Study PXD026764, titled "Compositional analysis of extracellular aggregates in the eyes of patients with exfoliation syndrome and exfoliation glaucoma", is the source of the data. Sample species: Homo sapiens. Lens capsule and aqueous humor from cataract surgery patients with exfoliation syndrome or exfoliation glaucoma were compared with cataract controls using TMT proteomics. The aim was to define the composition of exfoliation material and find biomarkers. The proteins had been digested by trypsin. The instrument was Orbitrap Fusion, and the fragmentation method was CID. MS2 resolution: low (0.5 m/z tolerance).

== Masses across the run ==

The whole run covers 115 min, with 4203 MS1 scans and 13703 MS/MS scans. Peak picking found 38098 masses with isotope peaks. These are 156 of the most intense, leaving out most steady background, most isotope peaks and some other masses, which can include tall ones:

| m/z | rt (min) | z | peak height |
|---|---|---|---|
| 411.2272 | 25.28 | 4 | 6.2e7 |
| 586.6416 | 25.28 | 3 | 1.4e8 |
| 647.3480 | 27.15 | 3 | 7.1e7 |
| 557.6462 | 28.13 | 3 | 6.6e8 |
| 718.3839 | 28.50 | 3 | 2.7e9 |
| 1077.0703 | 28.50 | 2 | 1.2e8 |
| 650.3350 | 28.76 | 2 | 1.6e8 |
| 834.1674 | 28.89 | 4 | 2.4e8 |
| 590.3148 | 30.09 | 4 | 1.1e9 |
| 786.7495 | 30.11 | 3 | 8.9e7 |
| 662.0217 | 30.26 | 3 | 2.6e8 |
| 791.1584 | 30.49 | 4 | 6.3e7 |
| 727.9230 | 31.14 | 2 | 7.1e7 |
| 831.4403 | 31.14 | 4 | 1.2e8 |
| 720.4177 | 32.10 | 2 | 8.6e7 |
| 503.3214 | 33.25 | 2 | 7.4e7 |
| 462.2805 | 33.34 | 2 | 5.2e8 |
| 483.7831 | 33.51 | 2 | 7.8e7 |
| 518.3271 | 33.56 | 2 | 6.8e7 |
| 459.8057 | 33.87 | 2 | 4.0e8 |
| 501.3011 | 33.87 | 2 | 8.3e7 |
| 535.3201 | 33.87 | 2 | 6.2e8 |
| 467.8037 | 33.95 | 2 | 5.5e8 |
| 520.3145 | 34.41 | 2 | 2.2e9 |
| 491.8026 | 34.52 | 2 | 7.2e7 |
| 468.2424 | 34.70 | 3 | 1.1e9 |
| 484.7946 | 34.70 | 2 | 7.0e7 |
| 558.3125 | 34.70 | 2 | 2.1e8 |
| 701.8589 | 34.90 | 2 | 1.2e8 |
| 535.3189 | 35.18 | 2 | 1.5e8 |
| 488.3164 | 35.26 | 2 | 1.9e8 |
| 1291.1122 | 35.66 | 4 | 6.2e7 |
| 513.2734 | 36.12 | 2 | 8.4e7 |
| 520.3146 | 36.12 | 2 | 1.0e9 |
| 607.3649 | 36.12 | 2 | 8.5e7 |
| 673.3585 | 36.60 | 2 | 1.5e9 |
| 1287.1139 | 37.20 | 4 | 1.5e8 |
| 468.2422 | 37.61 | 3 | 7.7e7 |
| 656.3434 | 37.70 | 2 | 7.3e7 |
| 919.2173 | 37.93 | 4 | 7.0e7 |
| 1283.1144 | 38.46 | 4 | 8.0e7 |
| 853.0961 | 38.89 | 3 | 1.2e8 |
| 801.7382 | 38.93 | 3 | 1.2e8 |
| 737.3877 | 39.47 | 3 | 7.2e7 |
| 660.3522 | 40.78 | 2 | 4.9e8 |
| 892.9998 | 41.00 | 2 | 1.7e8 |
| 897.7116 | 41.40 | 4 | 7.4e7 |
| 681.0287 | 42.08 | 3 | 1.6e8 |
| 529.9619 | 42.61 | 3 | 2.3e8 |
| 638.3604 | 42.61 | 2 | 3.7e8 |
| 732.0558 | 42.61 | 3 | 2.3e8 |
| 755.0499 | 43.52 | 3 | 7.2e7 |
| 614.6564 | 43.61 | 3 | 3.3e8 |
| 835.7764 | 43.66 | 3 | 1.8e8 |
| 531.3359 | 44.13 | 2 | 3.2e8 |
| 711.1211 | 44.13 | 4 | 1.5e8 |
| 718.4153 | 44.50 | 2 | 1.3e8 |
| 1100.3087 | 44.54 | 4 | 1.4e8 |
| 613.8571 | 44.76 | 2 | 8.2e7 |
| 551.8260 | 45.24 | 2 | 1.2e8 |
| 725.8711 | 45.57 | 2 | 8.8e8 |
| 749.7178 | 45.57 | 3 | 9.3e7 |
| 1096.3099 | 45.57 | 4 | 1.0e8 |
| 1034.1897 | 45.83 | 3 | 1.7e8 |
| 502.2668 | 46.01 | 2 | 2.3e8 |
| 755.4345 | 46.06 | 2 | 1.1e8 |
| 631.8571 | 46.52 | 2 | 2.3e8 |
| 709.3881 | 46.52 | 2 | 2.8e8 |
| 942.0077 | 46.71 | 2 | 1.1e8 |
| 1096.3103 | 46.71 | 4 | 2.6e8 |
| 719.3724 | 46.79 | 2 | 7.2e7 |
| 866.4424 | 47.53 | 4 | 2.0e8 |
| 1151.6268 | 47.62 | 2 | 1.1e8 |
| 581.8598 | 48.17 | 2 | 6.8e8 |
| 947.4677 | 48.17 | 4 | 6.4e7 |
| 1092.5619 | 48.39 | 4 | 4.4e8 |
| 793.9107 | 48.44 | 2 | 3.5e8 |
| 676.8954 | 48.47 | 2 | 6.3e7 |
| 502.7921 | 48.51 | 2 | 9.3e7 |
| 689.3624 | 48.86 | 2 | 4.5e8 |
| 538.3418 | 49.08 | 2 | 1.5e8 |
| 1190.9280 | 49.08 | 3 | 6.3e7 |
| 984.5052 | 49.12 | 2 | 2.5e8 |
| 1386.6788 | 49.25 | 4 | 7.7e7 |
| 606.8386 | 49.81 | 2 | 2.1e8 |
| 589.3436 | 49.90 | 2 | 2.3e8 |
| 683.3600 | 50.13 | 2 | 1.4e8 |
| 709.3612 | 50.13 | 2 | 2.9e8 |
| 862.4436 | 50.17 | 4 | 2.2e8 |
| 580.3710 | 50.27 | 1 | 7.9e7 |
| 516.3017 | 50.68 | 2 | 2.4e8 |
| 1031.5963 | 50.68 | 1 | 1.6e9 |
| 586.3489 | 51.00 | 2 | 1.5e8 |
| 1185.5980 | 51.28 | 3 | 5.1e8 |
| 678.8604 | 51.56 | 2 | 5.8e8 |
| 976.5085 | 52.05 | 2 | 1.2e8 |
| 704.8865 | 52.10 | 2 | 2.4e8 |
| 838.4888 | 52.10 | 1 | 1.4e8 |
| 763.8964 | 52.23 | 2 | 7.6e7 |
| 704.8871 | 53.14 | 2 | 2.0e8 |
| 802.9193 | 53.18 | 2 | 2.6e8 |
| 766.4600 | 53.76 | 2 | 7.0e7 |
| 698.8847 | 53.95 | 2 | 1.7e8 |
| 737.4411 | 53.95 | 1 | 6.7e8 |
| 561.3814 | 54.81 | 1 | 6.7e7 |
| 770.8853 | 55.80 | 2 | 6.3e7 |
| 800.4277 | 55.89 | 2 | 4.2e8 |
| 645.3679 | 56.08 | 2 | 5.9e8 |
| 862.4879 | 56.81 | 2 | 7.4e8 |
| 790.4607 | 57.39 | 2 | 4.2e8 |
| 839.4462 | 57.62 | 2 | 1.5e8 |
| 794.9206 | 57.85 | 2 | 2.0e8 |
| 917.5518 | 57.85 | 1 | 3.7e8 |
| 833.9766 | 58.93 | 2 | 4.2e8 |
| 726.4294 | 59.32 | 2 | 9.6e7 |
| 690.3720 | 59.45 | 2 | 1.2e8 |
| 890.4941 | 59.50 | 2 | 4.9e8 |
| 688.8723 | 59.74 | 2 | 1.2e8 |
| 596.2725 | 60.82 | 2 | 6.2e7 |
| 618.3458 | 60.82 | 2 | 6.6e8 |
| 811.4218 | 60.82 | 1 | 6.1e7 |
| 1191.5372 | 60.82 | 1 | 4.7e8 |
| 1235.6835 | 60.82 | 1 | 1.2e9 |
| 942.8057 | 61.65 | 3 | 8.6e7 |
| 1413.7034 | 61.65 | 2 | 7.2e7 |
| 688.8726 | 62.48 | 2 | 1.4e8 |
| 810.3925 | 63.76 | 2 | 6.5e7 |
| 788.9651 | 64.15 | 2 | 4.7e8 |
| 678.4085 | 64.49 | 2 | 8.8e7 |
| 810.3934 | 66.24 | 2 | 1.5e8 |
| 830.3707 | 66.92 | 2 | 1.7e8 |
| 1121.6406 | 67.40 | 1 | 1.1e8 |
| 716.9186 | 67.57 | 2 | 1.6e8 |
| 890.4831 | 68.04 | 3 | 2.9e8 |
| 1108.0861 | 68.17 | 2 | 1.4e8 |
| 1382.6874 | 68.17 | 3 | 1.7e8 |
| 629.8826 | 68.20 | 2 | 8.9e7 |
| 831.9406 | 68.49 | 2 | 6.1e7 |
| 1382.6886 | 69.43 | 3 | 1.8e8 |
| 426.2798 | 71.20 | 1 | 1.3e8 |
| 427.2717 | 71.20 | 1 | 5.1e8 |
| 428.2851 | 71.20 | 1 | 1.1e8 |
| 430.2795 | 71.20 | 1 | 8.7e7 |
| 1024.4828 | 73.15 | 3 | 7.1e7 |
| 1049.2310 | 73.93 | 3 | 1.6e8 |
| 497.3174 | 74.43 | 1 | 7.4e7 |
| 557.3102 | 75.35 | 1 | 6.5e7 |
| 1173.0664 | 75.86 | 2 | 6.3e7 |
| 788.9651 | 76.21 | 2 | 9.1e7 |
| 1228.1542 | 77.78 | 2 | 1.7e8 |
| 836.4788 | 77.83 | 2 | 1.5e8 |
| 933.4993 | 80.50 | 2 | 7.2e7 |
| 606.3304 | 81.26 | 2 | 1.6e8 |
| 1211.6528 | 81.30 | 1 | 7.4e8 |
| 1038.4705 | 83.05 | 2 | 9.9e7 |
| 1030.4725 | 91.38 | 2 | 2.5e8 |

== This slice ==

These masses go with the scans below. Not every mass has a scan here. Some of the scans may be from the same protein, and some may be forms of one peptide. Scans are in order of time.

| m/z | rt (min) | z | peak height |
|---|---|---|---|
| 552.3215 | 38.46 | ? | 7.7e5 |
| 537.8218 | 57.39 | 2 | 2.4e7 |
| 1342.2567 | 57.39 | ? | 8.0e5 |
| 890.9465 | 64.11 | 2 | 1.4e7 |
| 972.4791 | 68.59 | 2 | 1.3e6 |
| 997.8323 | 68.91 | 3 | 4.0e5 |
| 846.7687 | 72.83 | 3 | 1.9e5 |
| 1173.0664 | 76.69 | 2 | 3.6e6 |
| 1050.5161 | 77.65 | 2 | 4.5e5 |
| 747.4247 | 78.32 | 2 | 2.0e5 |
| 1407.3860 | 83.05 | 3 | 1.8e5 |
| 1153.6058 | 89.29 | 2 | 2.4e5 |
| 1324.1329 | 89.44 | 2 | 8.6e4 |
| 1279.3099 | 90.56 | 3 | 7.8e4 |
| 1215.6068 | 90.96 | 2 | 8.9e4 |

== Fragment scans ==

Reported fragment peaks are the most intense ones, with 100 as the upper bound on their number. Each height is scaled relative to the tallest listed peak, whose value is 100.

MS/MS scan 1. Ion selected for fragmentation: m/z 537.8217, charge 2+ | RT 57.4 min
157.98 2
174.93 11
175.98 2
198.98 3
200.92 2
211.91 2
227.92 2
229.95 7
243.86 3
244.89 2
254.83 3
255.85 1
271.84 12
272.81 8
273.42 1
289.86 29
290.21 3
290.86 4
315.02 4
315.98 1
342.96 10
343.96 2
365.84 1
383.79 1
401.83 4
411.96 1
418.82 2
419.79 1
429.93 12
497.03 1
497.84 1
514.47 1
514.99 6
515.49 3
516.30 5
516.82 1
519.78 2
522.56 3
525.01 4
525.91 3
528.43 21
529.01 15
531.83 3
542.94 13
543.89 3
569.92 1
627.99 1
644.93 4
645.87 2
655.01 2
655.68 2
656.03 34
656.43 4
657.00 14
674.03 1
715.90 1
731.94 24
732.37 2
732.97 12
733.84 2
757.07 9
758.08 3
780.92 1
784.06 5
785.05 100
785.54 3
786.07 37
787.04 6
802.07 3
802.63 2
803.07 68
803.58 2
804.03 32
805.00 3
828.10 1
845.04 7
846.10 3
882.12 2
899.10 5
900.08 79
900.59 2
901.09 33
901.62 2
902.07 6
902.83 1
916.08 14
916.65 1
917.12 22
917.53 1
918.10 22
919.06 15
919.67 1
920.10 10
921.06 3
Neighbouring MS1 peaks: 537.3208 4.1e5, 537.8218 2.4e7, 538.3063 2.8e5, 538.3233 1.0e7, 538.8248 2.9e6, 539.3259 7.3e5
Identified fragments: y1 at 174.93, y2 at 289.86, y3 at 418.82, y4 at 531.83, y5 at 644.93, y6 at 731.94, b1 at 342.96, b2 at 429.93, b3 at 542.94, b4 at 656.03, b5 at 785.05, b6 at 900.08, y2-H2O at 271.84, b3-H2O at 525.01, a1 at 315.02, a5 at 757.07, p-H2O 2+ at 528.43, b3 iso1 at 543.89
Top hit: [TMT6plex]-LSILEN[Deamidated]R, 70%

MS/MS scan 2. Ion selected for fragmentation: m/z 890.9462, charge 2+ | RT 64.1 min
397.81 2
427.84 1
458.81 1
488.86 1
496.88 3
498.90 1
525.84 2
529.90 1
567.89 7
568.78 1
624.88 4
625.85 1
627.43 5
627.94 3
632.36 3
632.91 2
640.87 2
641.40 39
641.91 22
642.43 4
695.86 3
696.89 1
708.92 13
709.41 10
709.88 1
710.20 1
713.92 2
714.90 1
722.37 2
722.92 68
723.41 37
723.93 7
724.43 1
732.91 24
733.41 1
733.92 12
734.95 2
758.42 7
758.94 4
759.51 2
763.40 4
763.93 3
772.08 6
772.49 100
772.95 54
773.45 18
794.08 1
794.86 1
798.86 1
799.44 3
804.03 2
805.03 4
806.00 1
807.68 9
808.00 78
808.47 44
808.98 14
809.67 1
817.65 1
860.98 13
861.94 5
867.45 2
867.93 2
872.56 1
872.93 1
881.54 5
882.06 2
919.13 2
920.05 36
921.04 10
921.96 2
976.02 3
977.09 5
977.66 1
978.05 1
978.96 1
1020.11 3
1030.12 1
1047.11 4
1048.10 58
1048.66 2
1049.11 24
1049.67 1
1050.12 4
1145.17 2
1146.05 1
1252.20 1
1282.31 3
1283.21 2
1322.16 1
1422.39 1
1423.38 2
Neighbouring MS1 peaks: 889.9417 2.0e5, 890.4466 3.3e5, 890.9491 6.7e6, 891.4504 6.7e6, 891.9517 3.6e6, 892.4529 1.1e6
Identified fragments: y6 at 732.91, y7 at 804.03, y8 at 860.98, y9 at 976.02, y10 at 1047.11, b6 at 805.03, b7 at 920.05, b8 at 977.09, b9 at 1048.10, b11 at 1282.31, b11 2+ at 641.40, b12 2+ at 722.92, b13 2+ at 772.49, b14 2+ at 808.00, a9 at 1020.11, p-H2O 2+ at 881.54, b6 iso1 at 806.00, y8 iso1 at 861.94, b7 iso1 at 921.04, b11 iso1 at 1283.21
Top hit: [TMT6plex]-TQAGFADGAPHYVAF, 99%

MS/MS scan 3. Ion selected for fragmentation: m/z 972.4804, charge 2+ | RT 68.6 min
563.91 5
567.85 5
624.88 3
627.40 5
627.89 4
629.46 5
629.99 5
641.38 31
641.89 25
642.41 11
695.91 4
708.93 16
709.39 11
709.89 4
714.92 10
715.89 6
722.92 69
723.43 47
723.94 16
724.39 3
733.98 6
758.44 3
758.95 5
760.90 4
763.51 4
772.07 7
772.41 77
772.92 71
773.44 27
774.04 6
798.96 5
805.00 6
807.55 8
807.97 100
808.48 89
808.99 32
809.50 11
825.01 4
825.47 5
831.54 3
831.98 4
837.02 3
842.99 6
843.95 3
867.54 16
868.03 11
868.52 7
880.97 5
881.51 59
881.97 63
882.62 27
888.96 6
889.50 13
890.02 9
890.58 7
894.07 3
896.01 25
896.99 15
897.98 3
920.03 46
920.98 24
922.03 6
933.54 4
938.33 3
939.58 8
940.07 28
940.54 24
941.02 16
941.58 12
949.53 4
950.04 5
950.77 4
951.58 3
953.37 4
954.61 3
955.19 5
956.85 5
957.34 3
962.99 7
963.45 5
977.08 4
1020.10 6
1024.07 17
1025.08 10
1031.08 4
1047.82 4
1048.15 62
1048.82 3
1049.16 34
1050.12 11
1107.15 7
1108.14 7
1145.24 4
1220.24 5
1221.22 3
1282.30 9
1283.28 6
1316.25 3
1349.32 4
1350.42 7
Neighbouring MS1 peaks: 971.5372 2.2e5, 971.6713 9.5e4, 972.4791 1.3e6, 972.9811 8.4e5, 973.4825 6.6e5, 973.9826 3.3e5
Compared with scan 2, this peptide measures about 163.07 Da heavier. Recurring here: that scan's b6, b7, b8, b9, b11, b12 2+ and b14 2+. Moved by the same mass: that scan's y6 to 896.01 (y7 here), y8 to 1024.07 (y9 here).
Identified fragments: y6 at 798.96, y7 at 896.01, y9 at 1024.07, b6 at 805.00, b7 at 920.03, b8 at 977.08, b9 at 1048.15, b10 at 1145.24, b11 at 1282.30, b12 2+ at 722.92, b14 2+ at 807.97, b15 2+ at 881.51, b9-NH3 at 1031.08, y7 iso1 at 896.99, b7 iso1 at 920.98, y9 iso1 at 1025.08, b11 iso1 at 1283.28
Top hit: [TMT6plex]-TQAGFADGAPHYVAFY, 90%

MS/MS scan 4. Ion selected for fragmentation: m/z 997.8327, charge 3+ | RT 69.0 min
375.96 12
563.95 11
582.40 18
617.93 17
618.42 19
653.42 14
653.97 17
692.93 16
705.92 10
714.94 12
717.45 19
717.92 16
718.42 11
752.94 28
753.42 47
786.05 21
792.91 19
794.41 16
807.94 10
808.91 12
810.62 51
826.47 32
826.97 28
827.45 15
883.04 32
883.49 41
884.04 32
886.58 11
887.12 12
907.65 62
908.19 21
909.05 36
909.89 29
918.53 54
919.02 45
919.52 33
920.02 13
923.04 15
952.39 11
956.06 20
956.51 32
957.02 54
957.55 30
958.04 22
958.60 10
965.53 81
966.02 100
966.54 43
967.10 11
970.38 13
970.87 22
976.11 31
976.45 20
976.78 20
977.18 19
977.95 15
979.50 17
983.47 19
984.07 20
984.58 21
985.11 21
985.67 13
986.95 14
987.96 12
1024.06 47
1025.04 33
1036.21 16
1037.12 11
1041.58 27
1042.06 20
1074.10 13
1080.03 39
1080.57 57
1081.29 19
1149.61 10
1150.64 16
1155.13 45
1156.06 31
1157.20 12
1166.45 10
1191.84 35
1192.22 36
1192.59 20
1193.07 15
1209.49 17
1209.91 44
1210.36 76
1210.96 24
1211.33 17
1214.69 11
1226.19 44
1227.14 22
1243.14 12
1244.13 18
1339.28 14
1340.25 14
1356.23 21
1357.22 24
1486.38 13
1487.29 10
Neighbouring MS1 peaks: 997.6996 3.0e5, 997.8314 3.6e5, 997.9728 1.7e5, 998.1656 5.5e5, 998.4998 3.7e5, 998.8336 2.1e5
Identified fragments: y1 at 375.96, y3 at 563.95, y4 at 692.93, y5 at 807.94, y6 at 909.05, y7 at 1024.06, y8 at 1155.13, y9 at 1226.19, y10 at 1339.28, y11 at 1486.38, b4 at 714.94, b5 at 786.05, b6 at 923.04, b7 at 1036.21, b11 2+ at 717.45, b12 2+ at 753.42, b13 2+ at 826.47, b14 2+ at 883.49, b15 2+ at 918.53, b16 2+ at 984.07, b17 2+ at 1041.58, y7 iso1 at 1025.04, b7 iso1 at 1037.12, y8 iso1 at 1156.06, y9 iso1 at 1227.14, y10 iso1 at 1340.25, y11 iso1 at 1487.29
Top hit: [TMT6plex]-DQLEAHIQAAQAM[Oxidation]LAMDTDETSK[TMT6plex], 99%

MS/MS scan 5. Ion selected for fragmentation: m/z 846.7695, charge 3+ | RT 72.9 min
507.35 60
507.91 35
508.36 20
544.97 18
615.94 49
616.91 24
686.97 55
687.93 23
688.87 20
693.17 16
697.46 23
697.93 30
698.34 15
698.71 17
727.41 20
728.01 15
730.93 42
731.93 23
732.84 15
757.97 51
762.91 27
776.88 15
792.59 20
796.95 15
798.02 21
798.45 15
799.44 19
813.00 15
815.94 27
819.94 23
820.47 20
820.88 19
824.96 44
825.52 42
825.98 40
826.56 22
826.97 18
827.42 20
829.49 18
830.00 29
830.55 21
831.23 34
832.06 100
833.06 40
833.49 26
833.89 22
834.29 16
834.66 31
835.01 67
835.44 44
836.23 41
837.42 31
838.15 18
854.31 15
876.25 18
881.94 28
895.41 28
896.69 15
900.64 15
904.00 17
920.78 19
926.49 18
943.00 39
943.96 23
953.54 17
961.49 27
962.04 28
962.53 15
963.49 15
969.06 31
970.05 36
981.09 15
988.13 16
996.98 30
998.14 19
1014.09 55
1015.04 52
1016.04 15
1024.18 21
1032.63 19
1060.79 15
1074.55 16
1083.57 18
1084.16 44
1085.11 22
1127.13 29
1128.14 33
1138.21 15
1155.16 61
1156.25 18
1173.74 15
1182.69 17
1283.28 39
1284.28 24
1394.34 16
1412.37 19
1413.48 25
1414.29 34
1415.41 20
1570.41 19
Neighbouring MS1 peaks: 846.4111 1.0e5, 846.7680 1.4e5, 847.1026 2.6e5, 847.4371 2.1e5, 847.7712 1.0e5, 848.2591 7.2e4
Identified fragments: y5 at 544.97, y6 at 730.93, y7 at 832.06, y8 at 969.06, y9 at 1084.16, y10 at 1155.16, y11 at 1283.28, y14 2+ at 798.02, b4 at 615.94, b5 at 686.97, b6 at 757.97, b8 at 943.00, b9 at 1014.09, b10 at 1127.13, b13 2+ at 727.41, b16 2+ at 904.00, b18 2+ at 1032.63, b21 2+ at 1182.69, y10-NH3 at 1138.21, y12-NH3 at 1394.34, y20 2+ or b19 2+ at 1083.57, b4 iso1 at 616.91, b5 iso1 at 687.93, y6 iso1 at 731.93, y7 iso1 at 833.06, b8 iso1 at 943.96, y9 iso1 at 1085.11, y10 iso1 at 1156.25, y11 iso1 at 1284.28
Top hit: [TMT6plex]-AAEDAAGQALQQADHTWATVVR, 99%

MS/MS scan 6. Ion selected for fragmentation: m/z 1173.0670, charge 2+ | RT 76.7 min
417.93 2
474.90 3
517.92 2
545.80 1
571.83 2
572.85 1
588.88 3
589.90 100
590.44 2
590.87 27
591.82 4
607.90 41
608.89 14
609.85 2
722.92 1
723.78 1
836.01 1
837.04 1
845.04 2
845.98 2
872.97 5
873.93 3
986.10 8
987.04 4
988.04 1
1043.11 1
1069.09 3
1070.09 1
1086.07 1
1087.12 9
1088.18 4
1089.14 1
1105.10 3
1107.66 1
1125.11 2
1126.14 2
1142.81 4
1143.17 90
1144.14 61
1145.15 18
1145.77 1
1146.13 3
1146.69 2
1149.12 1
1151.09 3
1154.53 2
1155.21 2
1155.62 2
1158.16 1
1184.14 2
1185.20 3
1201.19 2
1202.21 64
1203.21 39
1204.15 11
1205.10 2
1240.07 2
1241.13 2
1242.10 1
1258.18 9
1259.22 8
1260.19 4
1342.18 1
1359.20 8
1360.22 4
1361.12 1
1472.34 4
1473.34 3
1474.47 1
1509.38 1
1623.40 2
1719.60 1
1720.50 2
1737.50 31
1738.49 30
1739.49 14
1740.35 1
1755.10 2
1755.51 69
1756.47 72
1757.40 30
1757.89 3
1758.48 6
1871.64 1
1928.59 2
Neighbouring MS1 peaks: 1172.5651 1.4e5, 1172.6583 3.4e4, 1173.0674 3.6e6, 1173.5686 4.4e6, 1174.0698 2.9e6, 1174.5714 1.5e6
Identified fragments: y6 at 607.90, y8 at 836.01, y11 at 1143.17, y12 at 1258.18, y13 at 1359.20, y14 at 1472.34, y16 at 1755.51, b3 at 474.90, b4 at 589.90, b6 at 872.97, b7 at 986.10, b8 at 1087.12, b9 at 1202.21, b10 at 1259.22, b12 at 1509.38, b14 at 1737.50, y11-NH3 at 1126.14, y12-H2O at 1240.07, b9-H2O at 1184.14, b9-NH3 at 1185.20, y6 iso1 at 608.89, b6 iso1 at 873.93, b7 iso1 at 987.04, b8 iso1 at 1088.18, y11 iso1 at 1144.14, b9 iso1 at 1203.21, b10 iso1 at 1260.19, y13 iso1 at 1360.22, y14 iso1 at 1473.34, b14 iso1 at 1738.49, y16 iso1 at 1756.47
Top hit: [TMT6plex]-STGDPWLTDGSYLDGTGFAR, 99%

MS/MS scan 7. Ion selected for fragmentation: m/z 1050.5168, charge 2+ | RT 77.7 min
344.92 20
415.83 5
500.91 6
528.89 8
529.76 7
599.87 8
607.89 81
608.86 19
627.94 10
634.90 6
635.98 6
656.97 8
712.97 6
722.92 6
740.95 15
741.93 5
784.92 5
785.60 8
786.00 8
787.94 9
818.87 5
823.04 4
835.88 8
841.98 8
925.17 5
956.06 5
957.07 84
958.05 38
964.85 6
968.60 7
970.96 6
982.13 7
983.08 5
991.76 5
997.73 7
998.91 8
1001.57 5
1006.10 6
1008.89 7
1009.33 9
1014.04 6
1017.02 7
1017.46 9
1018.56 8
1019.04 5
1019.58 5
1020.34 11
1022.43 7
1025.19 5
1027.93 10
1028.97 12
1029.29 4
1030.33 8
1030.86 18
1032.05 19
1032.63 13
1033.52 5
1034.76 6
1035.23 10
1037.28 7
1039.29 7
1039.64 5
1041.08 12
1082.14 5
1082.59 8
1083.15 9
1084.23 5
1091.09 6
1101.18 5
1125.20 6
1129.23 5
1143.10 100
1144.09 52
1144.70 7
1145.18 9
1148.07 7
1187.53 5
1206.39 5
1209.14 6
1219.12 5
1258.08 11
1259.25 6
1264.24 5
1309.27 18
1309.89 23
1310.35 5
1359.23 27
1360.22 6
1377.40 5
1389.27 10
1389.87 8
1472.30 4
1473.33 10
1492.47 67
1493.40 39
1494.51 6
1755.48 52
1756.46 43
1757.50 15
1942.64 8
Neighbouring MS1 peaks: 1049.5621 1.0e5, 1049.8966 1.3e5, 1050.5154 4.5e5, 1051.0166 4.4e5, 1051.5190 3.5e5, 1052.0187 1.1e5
Against scan 6, this peptide measures about 245.10 Da lighter. The peaks in common include that scan's y6, y11, y12, y13, y14 and y16. Shifted by that mass: that scan's b4 to 344.92 (b1 here), b6 to 627.94 (b3 here), b7 to 740.95 (b4 here), b8 to 841.98 (b5 here), b9 to 957.07 (b6 here).
Identified fragments: y6 at 607.89, y11 at 1143.10, y12 at 1258.08, y13 at 1359.23, y14 at 1472.30, y16 at 1755.48, b1 at 344.92, b3 at 627.94, b4 at 740.95, b5 at 841.98, b6 at 957.07, b7 at 1014.04, b8 at 1101.18, b9 at 1264.24, b10 at 1377.40, b11 at 1492.47, y9-NH3 at 982.13, y11-H2O at 1125.20, b8-H2O at 1083.15, a3 at 599.87, a4 at 712.97, p-H2O 2+ at 1041.08, y6 iso1 at 608.86, b4 iso1 at 741.93, b6 iso1 at 958.05, b8-H2O iso1 at 1084.23, y11 iso1 at 1144.09, y12 iso1 at 1259.25, y13 iso1 at 1360.22, b11 iso1 at 1493.40, y16 iso1 at 1756.46
Top hit: [TMT6plex]-DPWLTDGSYLDGTGFAR, 99%

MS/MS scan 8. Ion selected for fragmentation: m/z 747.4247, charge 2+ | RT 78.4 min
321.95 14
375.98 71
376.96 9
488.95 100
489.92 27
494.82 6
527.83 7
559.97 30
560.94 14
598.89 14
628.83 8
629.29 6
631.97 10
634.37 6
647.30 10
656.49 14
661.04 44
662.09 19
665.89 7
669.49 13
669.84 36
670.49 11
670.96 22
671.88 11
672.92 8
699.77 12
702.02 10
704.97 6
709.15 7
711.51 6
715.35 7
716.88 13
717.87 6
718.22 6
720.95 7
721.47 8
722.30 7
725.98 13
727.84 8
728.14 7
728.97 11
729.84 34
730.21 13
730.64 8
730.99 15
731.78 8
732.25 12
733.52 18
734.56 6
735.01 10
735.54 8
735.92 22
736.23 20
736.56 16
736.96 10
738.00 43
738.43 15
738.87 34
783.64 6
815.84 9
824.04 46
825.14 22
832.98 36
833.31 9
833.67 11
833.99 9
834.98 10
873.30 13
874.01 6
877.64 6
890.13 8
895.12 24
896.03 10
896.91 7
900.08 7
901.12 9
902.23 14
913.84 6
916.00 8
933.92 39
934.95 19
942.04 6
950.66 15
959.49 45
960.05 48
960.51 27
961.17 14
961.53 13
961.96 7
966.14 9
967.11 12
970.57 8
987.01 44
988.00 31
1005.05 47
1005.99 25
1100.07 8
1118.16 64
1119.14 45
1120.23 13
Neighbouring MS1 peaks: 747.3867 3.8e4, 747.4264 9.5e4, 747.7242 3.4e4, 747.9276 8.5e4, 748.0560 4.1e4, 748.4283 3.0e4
Identified fragments: y1 at 375.98, y2 at 488.95, y3 at 559.97, y4 at 661.04, y5 at 824.04, y6 at 895.12, y7 at 966.14, b5 at 527.83, b6 at 598.89, b7 at 669.84, b8 at 832.98, b10 at 1005.05, b11 at 1118.16, b9-H2O at 916.00, p-H2O 2+ at 738.00, y1 iso1 at 376.96, y2 iso1 at 489.92, y3 iso1 at 560.94, y4 iso1 at 662.09, y5 iso1 at 825.14, y6 iso1 at 896.03, b10 iso1 at 1005.99, b11 iso1 at 1119.14
Top hit: DLADLAAYTALK[TMT6plex], 95%

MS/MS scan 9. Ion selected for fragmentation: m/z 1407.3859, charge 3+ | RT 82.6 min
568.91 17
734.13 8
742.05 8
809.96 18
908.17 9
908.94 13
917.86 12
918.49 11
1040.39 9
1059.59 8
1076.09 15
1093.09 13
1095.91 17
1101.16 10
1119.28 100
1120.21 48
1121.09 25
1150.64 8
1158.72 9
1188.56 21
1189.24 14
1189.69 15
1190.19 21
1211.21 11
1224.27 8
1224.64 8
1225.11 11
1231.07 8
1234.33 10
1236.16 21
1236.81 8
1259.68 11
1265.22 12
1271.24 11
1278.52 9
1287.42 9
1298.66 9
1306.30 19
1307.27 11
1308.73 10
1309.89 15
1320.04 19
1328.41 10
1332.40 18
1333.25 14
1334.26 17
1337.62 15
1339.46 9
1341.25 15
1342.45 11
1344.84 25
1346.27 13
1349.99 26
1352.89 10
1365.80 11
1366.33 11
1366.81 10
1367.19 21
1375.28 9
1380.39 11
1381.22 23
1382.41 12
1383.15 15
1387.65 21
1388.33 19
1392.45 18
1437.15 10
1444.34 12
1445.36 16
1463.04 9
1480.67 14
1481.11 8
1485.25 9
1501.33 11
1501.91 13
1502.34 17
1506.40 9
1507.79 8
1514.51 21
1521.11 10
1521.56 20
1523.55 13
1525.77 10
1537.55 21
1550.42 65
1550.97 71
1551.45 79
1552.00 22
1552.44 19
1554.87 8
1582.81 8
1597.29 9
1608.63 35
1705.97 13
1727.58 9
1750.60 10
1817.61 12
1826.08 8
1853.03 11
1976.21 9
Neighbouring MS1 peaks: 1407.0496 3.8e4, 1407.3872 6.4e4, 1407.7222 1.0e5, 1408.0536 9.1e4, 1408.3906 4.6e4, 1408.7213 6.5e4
Identified fragments: y5 at 568.91, y10 at 1119.28, y13 at 1332.40, y15 at 1608.63, b9 at 1234.33, b14 2+ at 918.49, b17 2+ at 1095.91, b20 2+ at 1224.27, b22 2+ at 1387.65, b23 2+ at 1444.34, b25 2+ at 1501.33, b26 2+ at 1550.97, y10 iso1 at 1120.21, y13 iso1 at 1333.25
Top hit: [TMT6plex]-VERATVYSVEQDNDLELADAYYLGGVPPDQLPPSLR at M+1, 90%

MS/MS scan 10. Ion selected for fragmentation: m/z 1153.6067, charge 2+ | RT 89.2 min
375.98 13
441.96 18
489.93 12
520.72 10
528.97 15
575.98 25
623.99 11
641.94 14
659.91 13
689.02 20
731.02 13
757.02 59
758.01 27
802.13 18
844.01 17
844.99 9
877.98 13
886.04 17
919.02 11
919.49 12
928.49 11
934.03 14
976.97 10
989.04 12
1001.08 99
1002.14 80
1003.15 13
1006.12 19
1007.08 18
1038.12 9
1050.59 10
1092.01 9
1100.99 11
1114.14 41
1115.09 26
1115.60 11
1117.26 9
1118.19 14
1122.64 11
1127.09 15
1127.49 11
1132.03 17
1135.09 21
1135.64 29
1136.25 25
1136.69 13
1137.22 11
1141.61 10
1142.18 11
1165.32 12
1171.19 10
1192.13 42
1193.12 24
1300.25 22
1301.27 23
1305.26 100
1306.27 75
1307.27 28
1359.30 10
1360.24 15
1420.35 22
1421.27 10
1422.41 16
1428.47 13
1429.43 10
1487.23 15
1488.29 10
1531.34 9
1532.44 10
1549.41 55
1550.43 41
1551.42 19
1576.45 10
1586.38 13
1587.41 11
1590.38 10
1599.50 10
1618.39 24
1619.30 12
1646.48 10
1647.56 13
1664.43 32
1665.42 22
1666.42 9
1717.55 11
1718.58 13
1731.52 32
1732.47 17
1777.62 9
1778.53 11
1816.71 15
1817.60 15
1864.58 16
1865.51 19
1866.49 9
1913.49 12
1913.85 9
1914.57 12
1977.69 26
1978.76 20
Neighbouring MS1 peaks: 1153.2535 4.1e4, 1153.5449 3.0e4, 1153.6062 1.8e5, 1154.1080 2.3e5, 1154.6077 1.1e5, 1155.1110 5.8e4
Identified fragments: y4 at 489.93, y6 at 659.91, y7 at 731.02, y8 at 877.98, y9 at 1006.12, y10 at 1135.09, y11 at 1192.13, y12 at 1305.26, y13 at 1420.35, y14 at 1549.41, y15 at 1664.43, y16 at 1777.62, y17 at 1864.58, y18 at 1977.69, b2 at 441.96, b3 at 528.97, b5 at 757.02, b6 at 886.04, b7 at 1001.08, b8 at 1114.14, b9 at 1171.19, b10 at 1300.25, b11 at 1428.47, b13 at 1646.48, b14 at 1717.55, b15 at 1816.71, y10-NH3 at 1118.19, y14-H2O at 1531.34, b4-H2O at 623.99, y9-NH3 or y18 2+ at 989.04, b5 iso1 at 758.01, b7 iso1 at 1002.14, b8 iso1 at 1115.09, y11 iso1 at 1193.12, y12 iso1 at 1306.27, y13 iso1 at 1421.27, b11 iso1 at 1429.43, y14 iso1 at 1550.43, y15 iso1 at 1665.42, b14 iso1 at 1718.58, y16 iso1 at 1778.53, b15 iso1 at 1817.60, y17 iso1 at 1865.51, y18 iso1 at 1978.76
Top hit: [TMT6plex]-VLSIDEDIGEQFAAVSLDR, 99%

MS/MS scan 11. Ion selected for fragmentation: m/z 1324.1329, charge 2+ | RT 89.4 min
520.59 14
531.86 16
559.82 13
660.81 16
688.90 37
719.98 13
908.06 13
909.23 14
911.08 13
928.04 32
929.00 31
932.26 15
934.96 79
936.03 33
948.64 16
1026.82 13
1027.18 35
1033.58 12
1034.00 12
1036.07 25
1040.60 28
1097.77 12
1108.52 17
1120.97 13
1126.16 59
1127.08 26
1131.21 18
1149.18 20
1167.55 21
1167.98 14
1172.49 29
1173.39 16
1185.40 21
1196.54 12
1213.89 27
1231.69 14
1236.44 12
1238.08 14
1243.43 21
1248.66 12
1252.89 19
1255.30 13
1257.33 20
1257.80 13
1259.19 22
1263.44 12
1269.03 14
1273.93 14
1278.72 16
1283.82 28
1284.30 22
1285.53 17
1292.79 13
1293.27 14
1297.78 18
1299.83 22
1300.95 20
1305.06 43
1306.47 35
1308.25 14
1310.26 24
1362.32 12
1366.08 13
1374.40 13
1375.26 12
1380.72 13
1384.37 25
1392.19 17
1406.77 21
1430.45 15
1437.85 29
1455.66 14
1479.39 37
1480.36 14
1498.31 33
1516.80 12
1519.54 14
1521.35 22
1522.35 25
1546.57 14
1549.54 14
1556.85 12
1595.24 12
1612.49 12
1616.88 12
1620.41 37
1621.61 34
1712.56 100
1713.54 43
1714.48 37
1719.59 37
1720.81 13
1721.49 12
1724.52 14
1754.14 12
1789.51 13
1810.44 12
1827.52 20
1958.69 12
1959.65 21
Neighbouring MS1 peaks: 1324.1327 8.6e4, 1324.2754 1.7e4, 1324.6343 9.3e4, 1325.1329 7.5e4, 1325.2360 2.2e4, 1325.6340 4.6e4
Identified fragments: y7 at 928.04, y8 at 1027.18, y9 at 1126.16, y10 at 1255.30, y11 at 1384.37, y12 at 1498.31, y14 at 1712.56, y15 at 1827.52, y16 at 1958.69, b3 at 559.82, b4 at 688.90, b6 at 934.96, b7 at 1036.07, b8 at 1149.18, b9 at 1263.44, b10 at 1392.19, b11 at 1521.35, b12 at 1620.41, b13 at 1719.59, y7-NH3 at 911.08, b8-H2O at 1131.21, b10-H2O at 1374.40, b14-NH3 at 1789.51, a3 at 531.86, b6 iso1 at 936.03, y9 iso1 at 1127.08, b11 iso1 at 1522.35, b12 iso1 at 1621.61, y14 iso1 at 1713.54
Top hit: [TMT6plex]-GC[Carbamidomethyl]IEMDTLNEEVVSLYNFER, 99%

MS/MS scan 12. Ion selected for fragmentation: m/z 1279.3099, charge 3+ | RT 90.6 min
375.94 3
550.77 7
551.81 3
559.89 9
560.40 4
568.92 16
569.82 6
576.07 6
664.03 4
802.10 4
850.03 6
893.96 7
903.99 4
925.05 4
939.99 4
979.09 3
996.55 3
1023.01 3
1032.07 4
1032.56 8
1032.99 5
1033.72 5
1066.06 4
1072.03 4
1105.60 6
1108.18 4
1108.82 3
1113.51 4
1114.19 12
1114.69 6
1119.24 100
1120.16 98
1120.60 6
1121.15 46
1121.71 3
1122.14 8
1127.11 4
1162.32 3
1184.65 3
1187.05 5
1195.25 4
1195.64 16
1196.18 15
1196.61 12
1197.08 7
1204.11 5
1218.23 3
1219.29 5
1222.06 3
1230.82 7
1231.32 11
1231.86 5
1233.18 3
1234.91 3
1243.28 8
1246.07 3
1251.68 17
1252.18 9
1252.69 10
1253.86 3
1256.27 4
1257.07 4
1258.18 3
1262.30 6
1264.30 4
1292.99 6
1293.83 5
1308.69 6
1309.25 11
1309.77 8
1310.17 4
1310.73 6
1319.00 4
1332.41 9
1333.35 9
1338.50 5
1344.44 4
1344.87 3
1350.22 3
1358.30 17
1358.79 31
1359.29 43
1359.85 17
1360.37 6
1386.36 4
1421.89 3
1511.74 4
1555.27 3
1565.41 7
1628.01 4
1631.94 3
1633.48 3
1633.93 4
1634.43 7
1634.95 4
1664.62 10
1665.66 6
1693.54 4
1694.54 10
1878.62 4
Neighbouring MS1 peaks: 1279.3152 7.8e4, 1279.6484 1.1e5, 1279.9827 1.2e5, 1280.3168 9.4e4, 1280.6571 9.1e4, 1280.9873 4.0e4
Identified fragments: y5 at 568.92, y10 at 1119.24, y10 2+ at 559.89, y13 at 1332.41, b8 at 1108.18, b12 at 1565.41, b13 at 1694.54, b15 at 1878.62, b17 2+ at 1032.56, b18 2+ at 1114.19, b19 2+ at 1195.64, b20 2+ at 1252.18, b22 2+ at 1309.25, b23 2+ at 1359.29, y5 iso1 at 569.82
Top hit: [TMT6plex]-ATVYSVEQ[Deamidated]DNDLELADAYYLGGVPPDQLPPSLR, 40% or [TMT6plex]-ATVYSVEQDN[Deamidated]DLELADAYYLGGVPPDQLPPSLR, 40%

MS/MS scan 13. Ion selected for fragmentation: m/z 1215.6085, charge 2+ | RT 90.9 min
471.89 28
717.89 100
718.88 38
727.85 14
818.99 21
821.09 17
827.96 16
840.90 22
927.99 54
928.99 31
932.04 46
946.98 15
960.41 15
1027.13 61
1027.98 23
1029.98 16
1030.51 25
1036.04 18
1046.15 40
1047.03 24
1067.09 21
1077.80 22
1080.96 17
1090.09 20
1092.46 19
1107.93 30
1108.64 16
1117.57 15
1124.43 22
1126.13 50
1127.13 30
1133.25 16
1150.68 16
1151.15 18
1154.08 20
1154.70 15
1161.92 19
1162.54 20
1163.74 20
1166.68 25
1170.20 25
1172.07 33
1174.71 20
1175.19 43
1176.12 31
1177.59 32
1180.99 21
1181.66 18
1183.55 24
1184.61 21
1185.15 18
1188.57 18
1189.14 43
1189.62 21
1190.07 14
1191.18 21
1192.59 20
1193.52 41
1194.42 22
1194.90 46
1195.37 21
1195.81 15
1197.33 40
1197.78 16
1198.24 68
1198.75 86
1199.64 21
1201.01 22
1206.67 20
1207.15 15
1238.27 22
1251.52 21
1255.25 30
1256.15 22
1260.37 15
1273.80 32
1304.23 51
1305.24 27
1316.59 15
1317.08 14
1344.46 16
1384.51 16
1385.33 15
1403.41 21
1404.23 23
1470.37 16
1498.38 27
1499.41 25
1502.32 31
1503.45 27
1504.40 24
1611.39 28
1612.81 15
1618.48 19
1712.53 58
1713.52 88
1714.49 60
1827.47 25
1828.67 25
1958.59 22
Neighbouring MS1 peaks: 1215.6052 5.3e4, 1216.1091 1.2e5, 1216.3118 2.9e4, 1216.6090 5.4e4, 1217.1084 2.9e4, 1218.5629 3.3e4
Relative to scan 11, the neutral mass is about 217.05 Da lighter. The peaks in common include that scan's y8, y9, y10, y11, y12, y14, y15 and y16. Moved by the same mass: that scan's b4 to 471.89 (b2 here), b6 to 717.89 (b4 here), b7 to 818.99 (b5 here), b8 to 932.04 (b6 here), b9 to 1046.15 (b7 here).
Identified fragments: y5 at 727.85, y7 at 927.99, y8 at 1027.13, y9 at 1126.13, y10 at 1255.25, y11 at 1384.51, y12 at 1498.38, y13 at 1611.39, y14 at 1712.53, y15 at 1827.47, y16 at 1958.59, b2 at 471.89, b4 at 717.89, b5 at 818.99, b6 at 932.04, b7 at 1046.15, b8 at 1175.19, b9 at 1304.23, b10 at 1403.41, b11 at 1502.32, y10-NH3 at 1238.27, b4 iso1 at 718.88, y7 iso1 at 928.99, y8 iso1 at 1027.98, b7 iso1 at 1047.03, y9 iso1 at 1127.13, b8 iso1 at 1176.12, y10 iso1 at 1256.15, b9 iso1 at 1305.24, y12 iso1 at 1499.41, b11 iso1 at 1503.45
Top hit: [TMT6plex]-IEMDTLNEEVVSLYNFER, 99%

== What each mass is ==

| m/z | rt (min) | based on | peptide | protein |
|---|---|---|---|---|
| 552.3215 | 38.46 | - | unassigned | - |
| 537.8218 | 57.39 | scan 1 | [TMT6plex]-LSILEN[Deamidated]R (uncertain) | LAMA5, if the peptide is right |
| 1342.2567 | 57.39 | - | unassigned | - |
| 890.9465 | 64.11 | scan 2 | [TMT6plex]-TQAGFADGAPHYVAF | LAMA5 |
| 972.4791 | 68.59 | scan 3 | [TMT6plex]-TQAGFADGAPHYVAFY | LAMA5 |
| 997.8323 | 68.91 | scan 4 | [TMT6plex]-DQLEAHIQAAQAM[Oxidation]LAMDTDETSK[TMT6plex] | LAMA5 |
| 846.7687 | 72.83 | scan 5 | [TMT6plex]-AAEDAAGQALQQADHTWATVVR | LAMA5 |
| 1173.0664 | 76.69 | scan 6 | [TMT6plex]-STGDPWLTDGSYLDGTGFAR | LAMA5 |
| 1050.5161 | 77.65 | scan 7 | [TMT6plex]-DPWLTDGSYLDGTGFAR | LAMA5 |
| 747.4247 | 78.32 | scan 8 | DLADLAAYTALK[TMT6plex] | LAMA5 |
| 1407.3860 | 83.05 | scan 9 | [TMT6plex]-VERATVYSVEQDNDLELADAYYLGGVPPDQLPPSLR at M+1 | LAMA5 |
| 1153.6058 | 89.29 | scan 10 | [TMT6plex]-VLSIDEDIGEQFAAVSLDR | LAMA5 |
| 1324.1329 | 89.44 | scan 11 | [TMT6plex]-GC[Carbamidomethyl]IEMDTLNEEVVSLYNFER | LAMA5 |
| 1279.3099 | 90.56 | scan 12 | [TMT6plex]-ATVYSVEQ[Deamidated]DNDLELADAYYLGGVPPDQLPPSLR (only a guess) | LAMA5, if the peptide is right |
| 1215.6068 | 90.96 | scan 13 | [TMT6plex]-IEMDTLNEEVVSLYNFER | LAMA5 |

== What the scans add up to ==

- Scans 2, 3, 4, 5, 6, 7, 8, 9, 10, 11 and 13: 11 peptides of Laminin subunit alpha-5 (LAMA5, O15230). These scans cover residues 2534-2555, 2605-2627, 2752-2763, 2817-2835, 2898-2917, 2934-2953, 3043-3078 and 3192-3207 of its 3695 residues. Scans 1 and 12 may belong here too.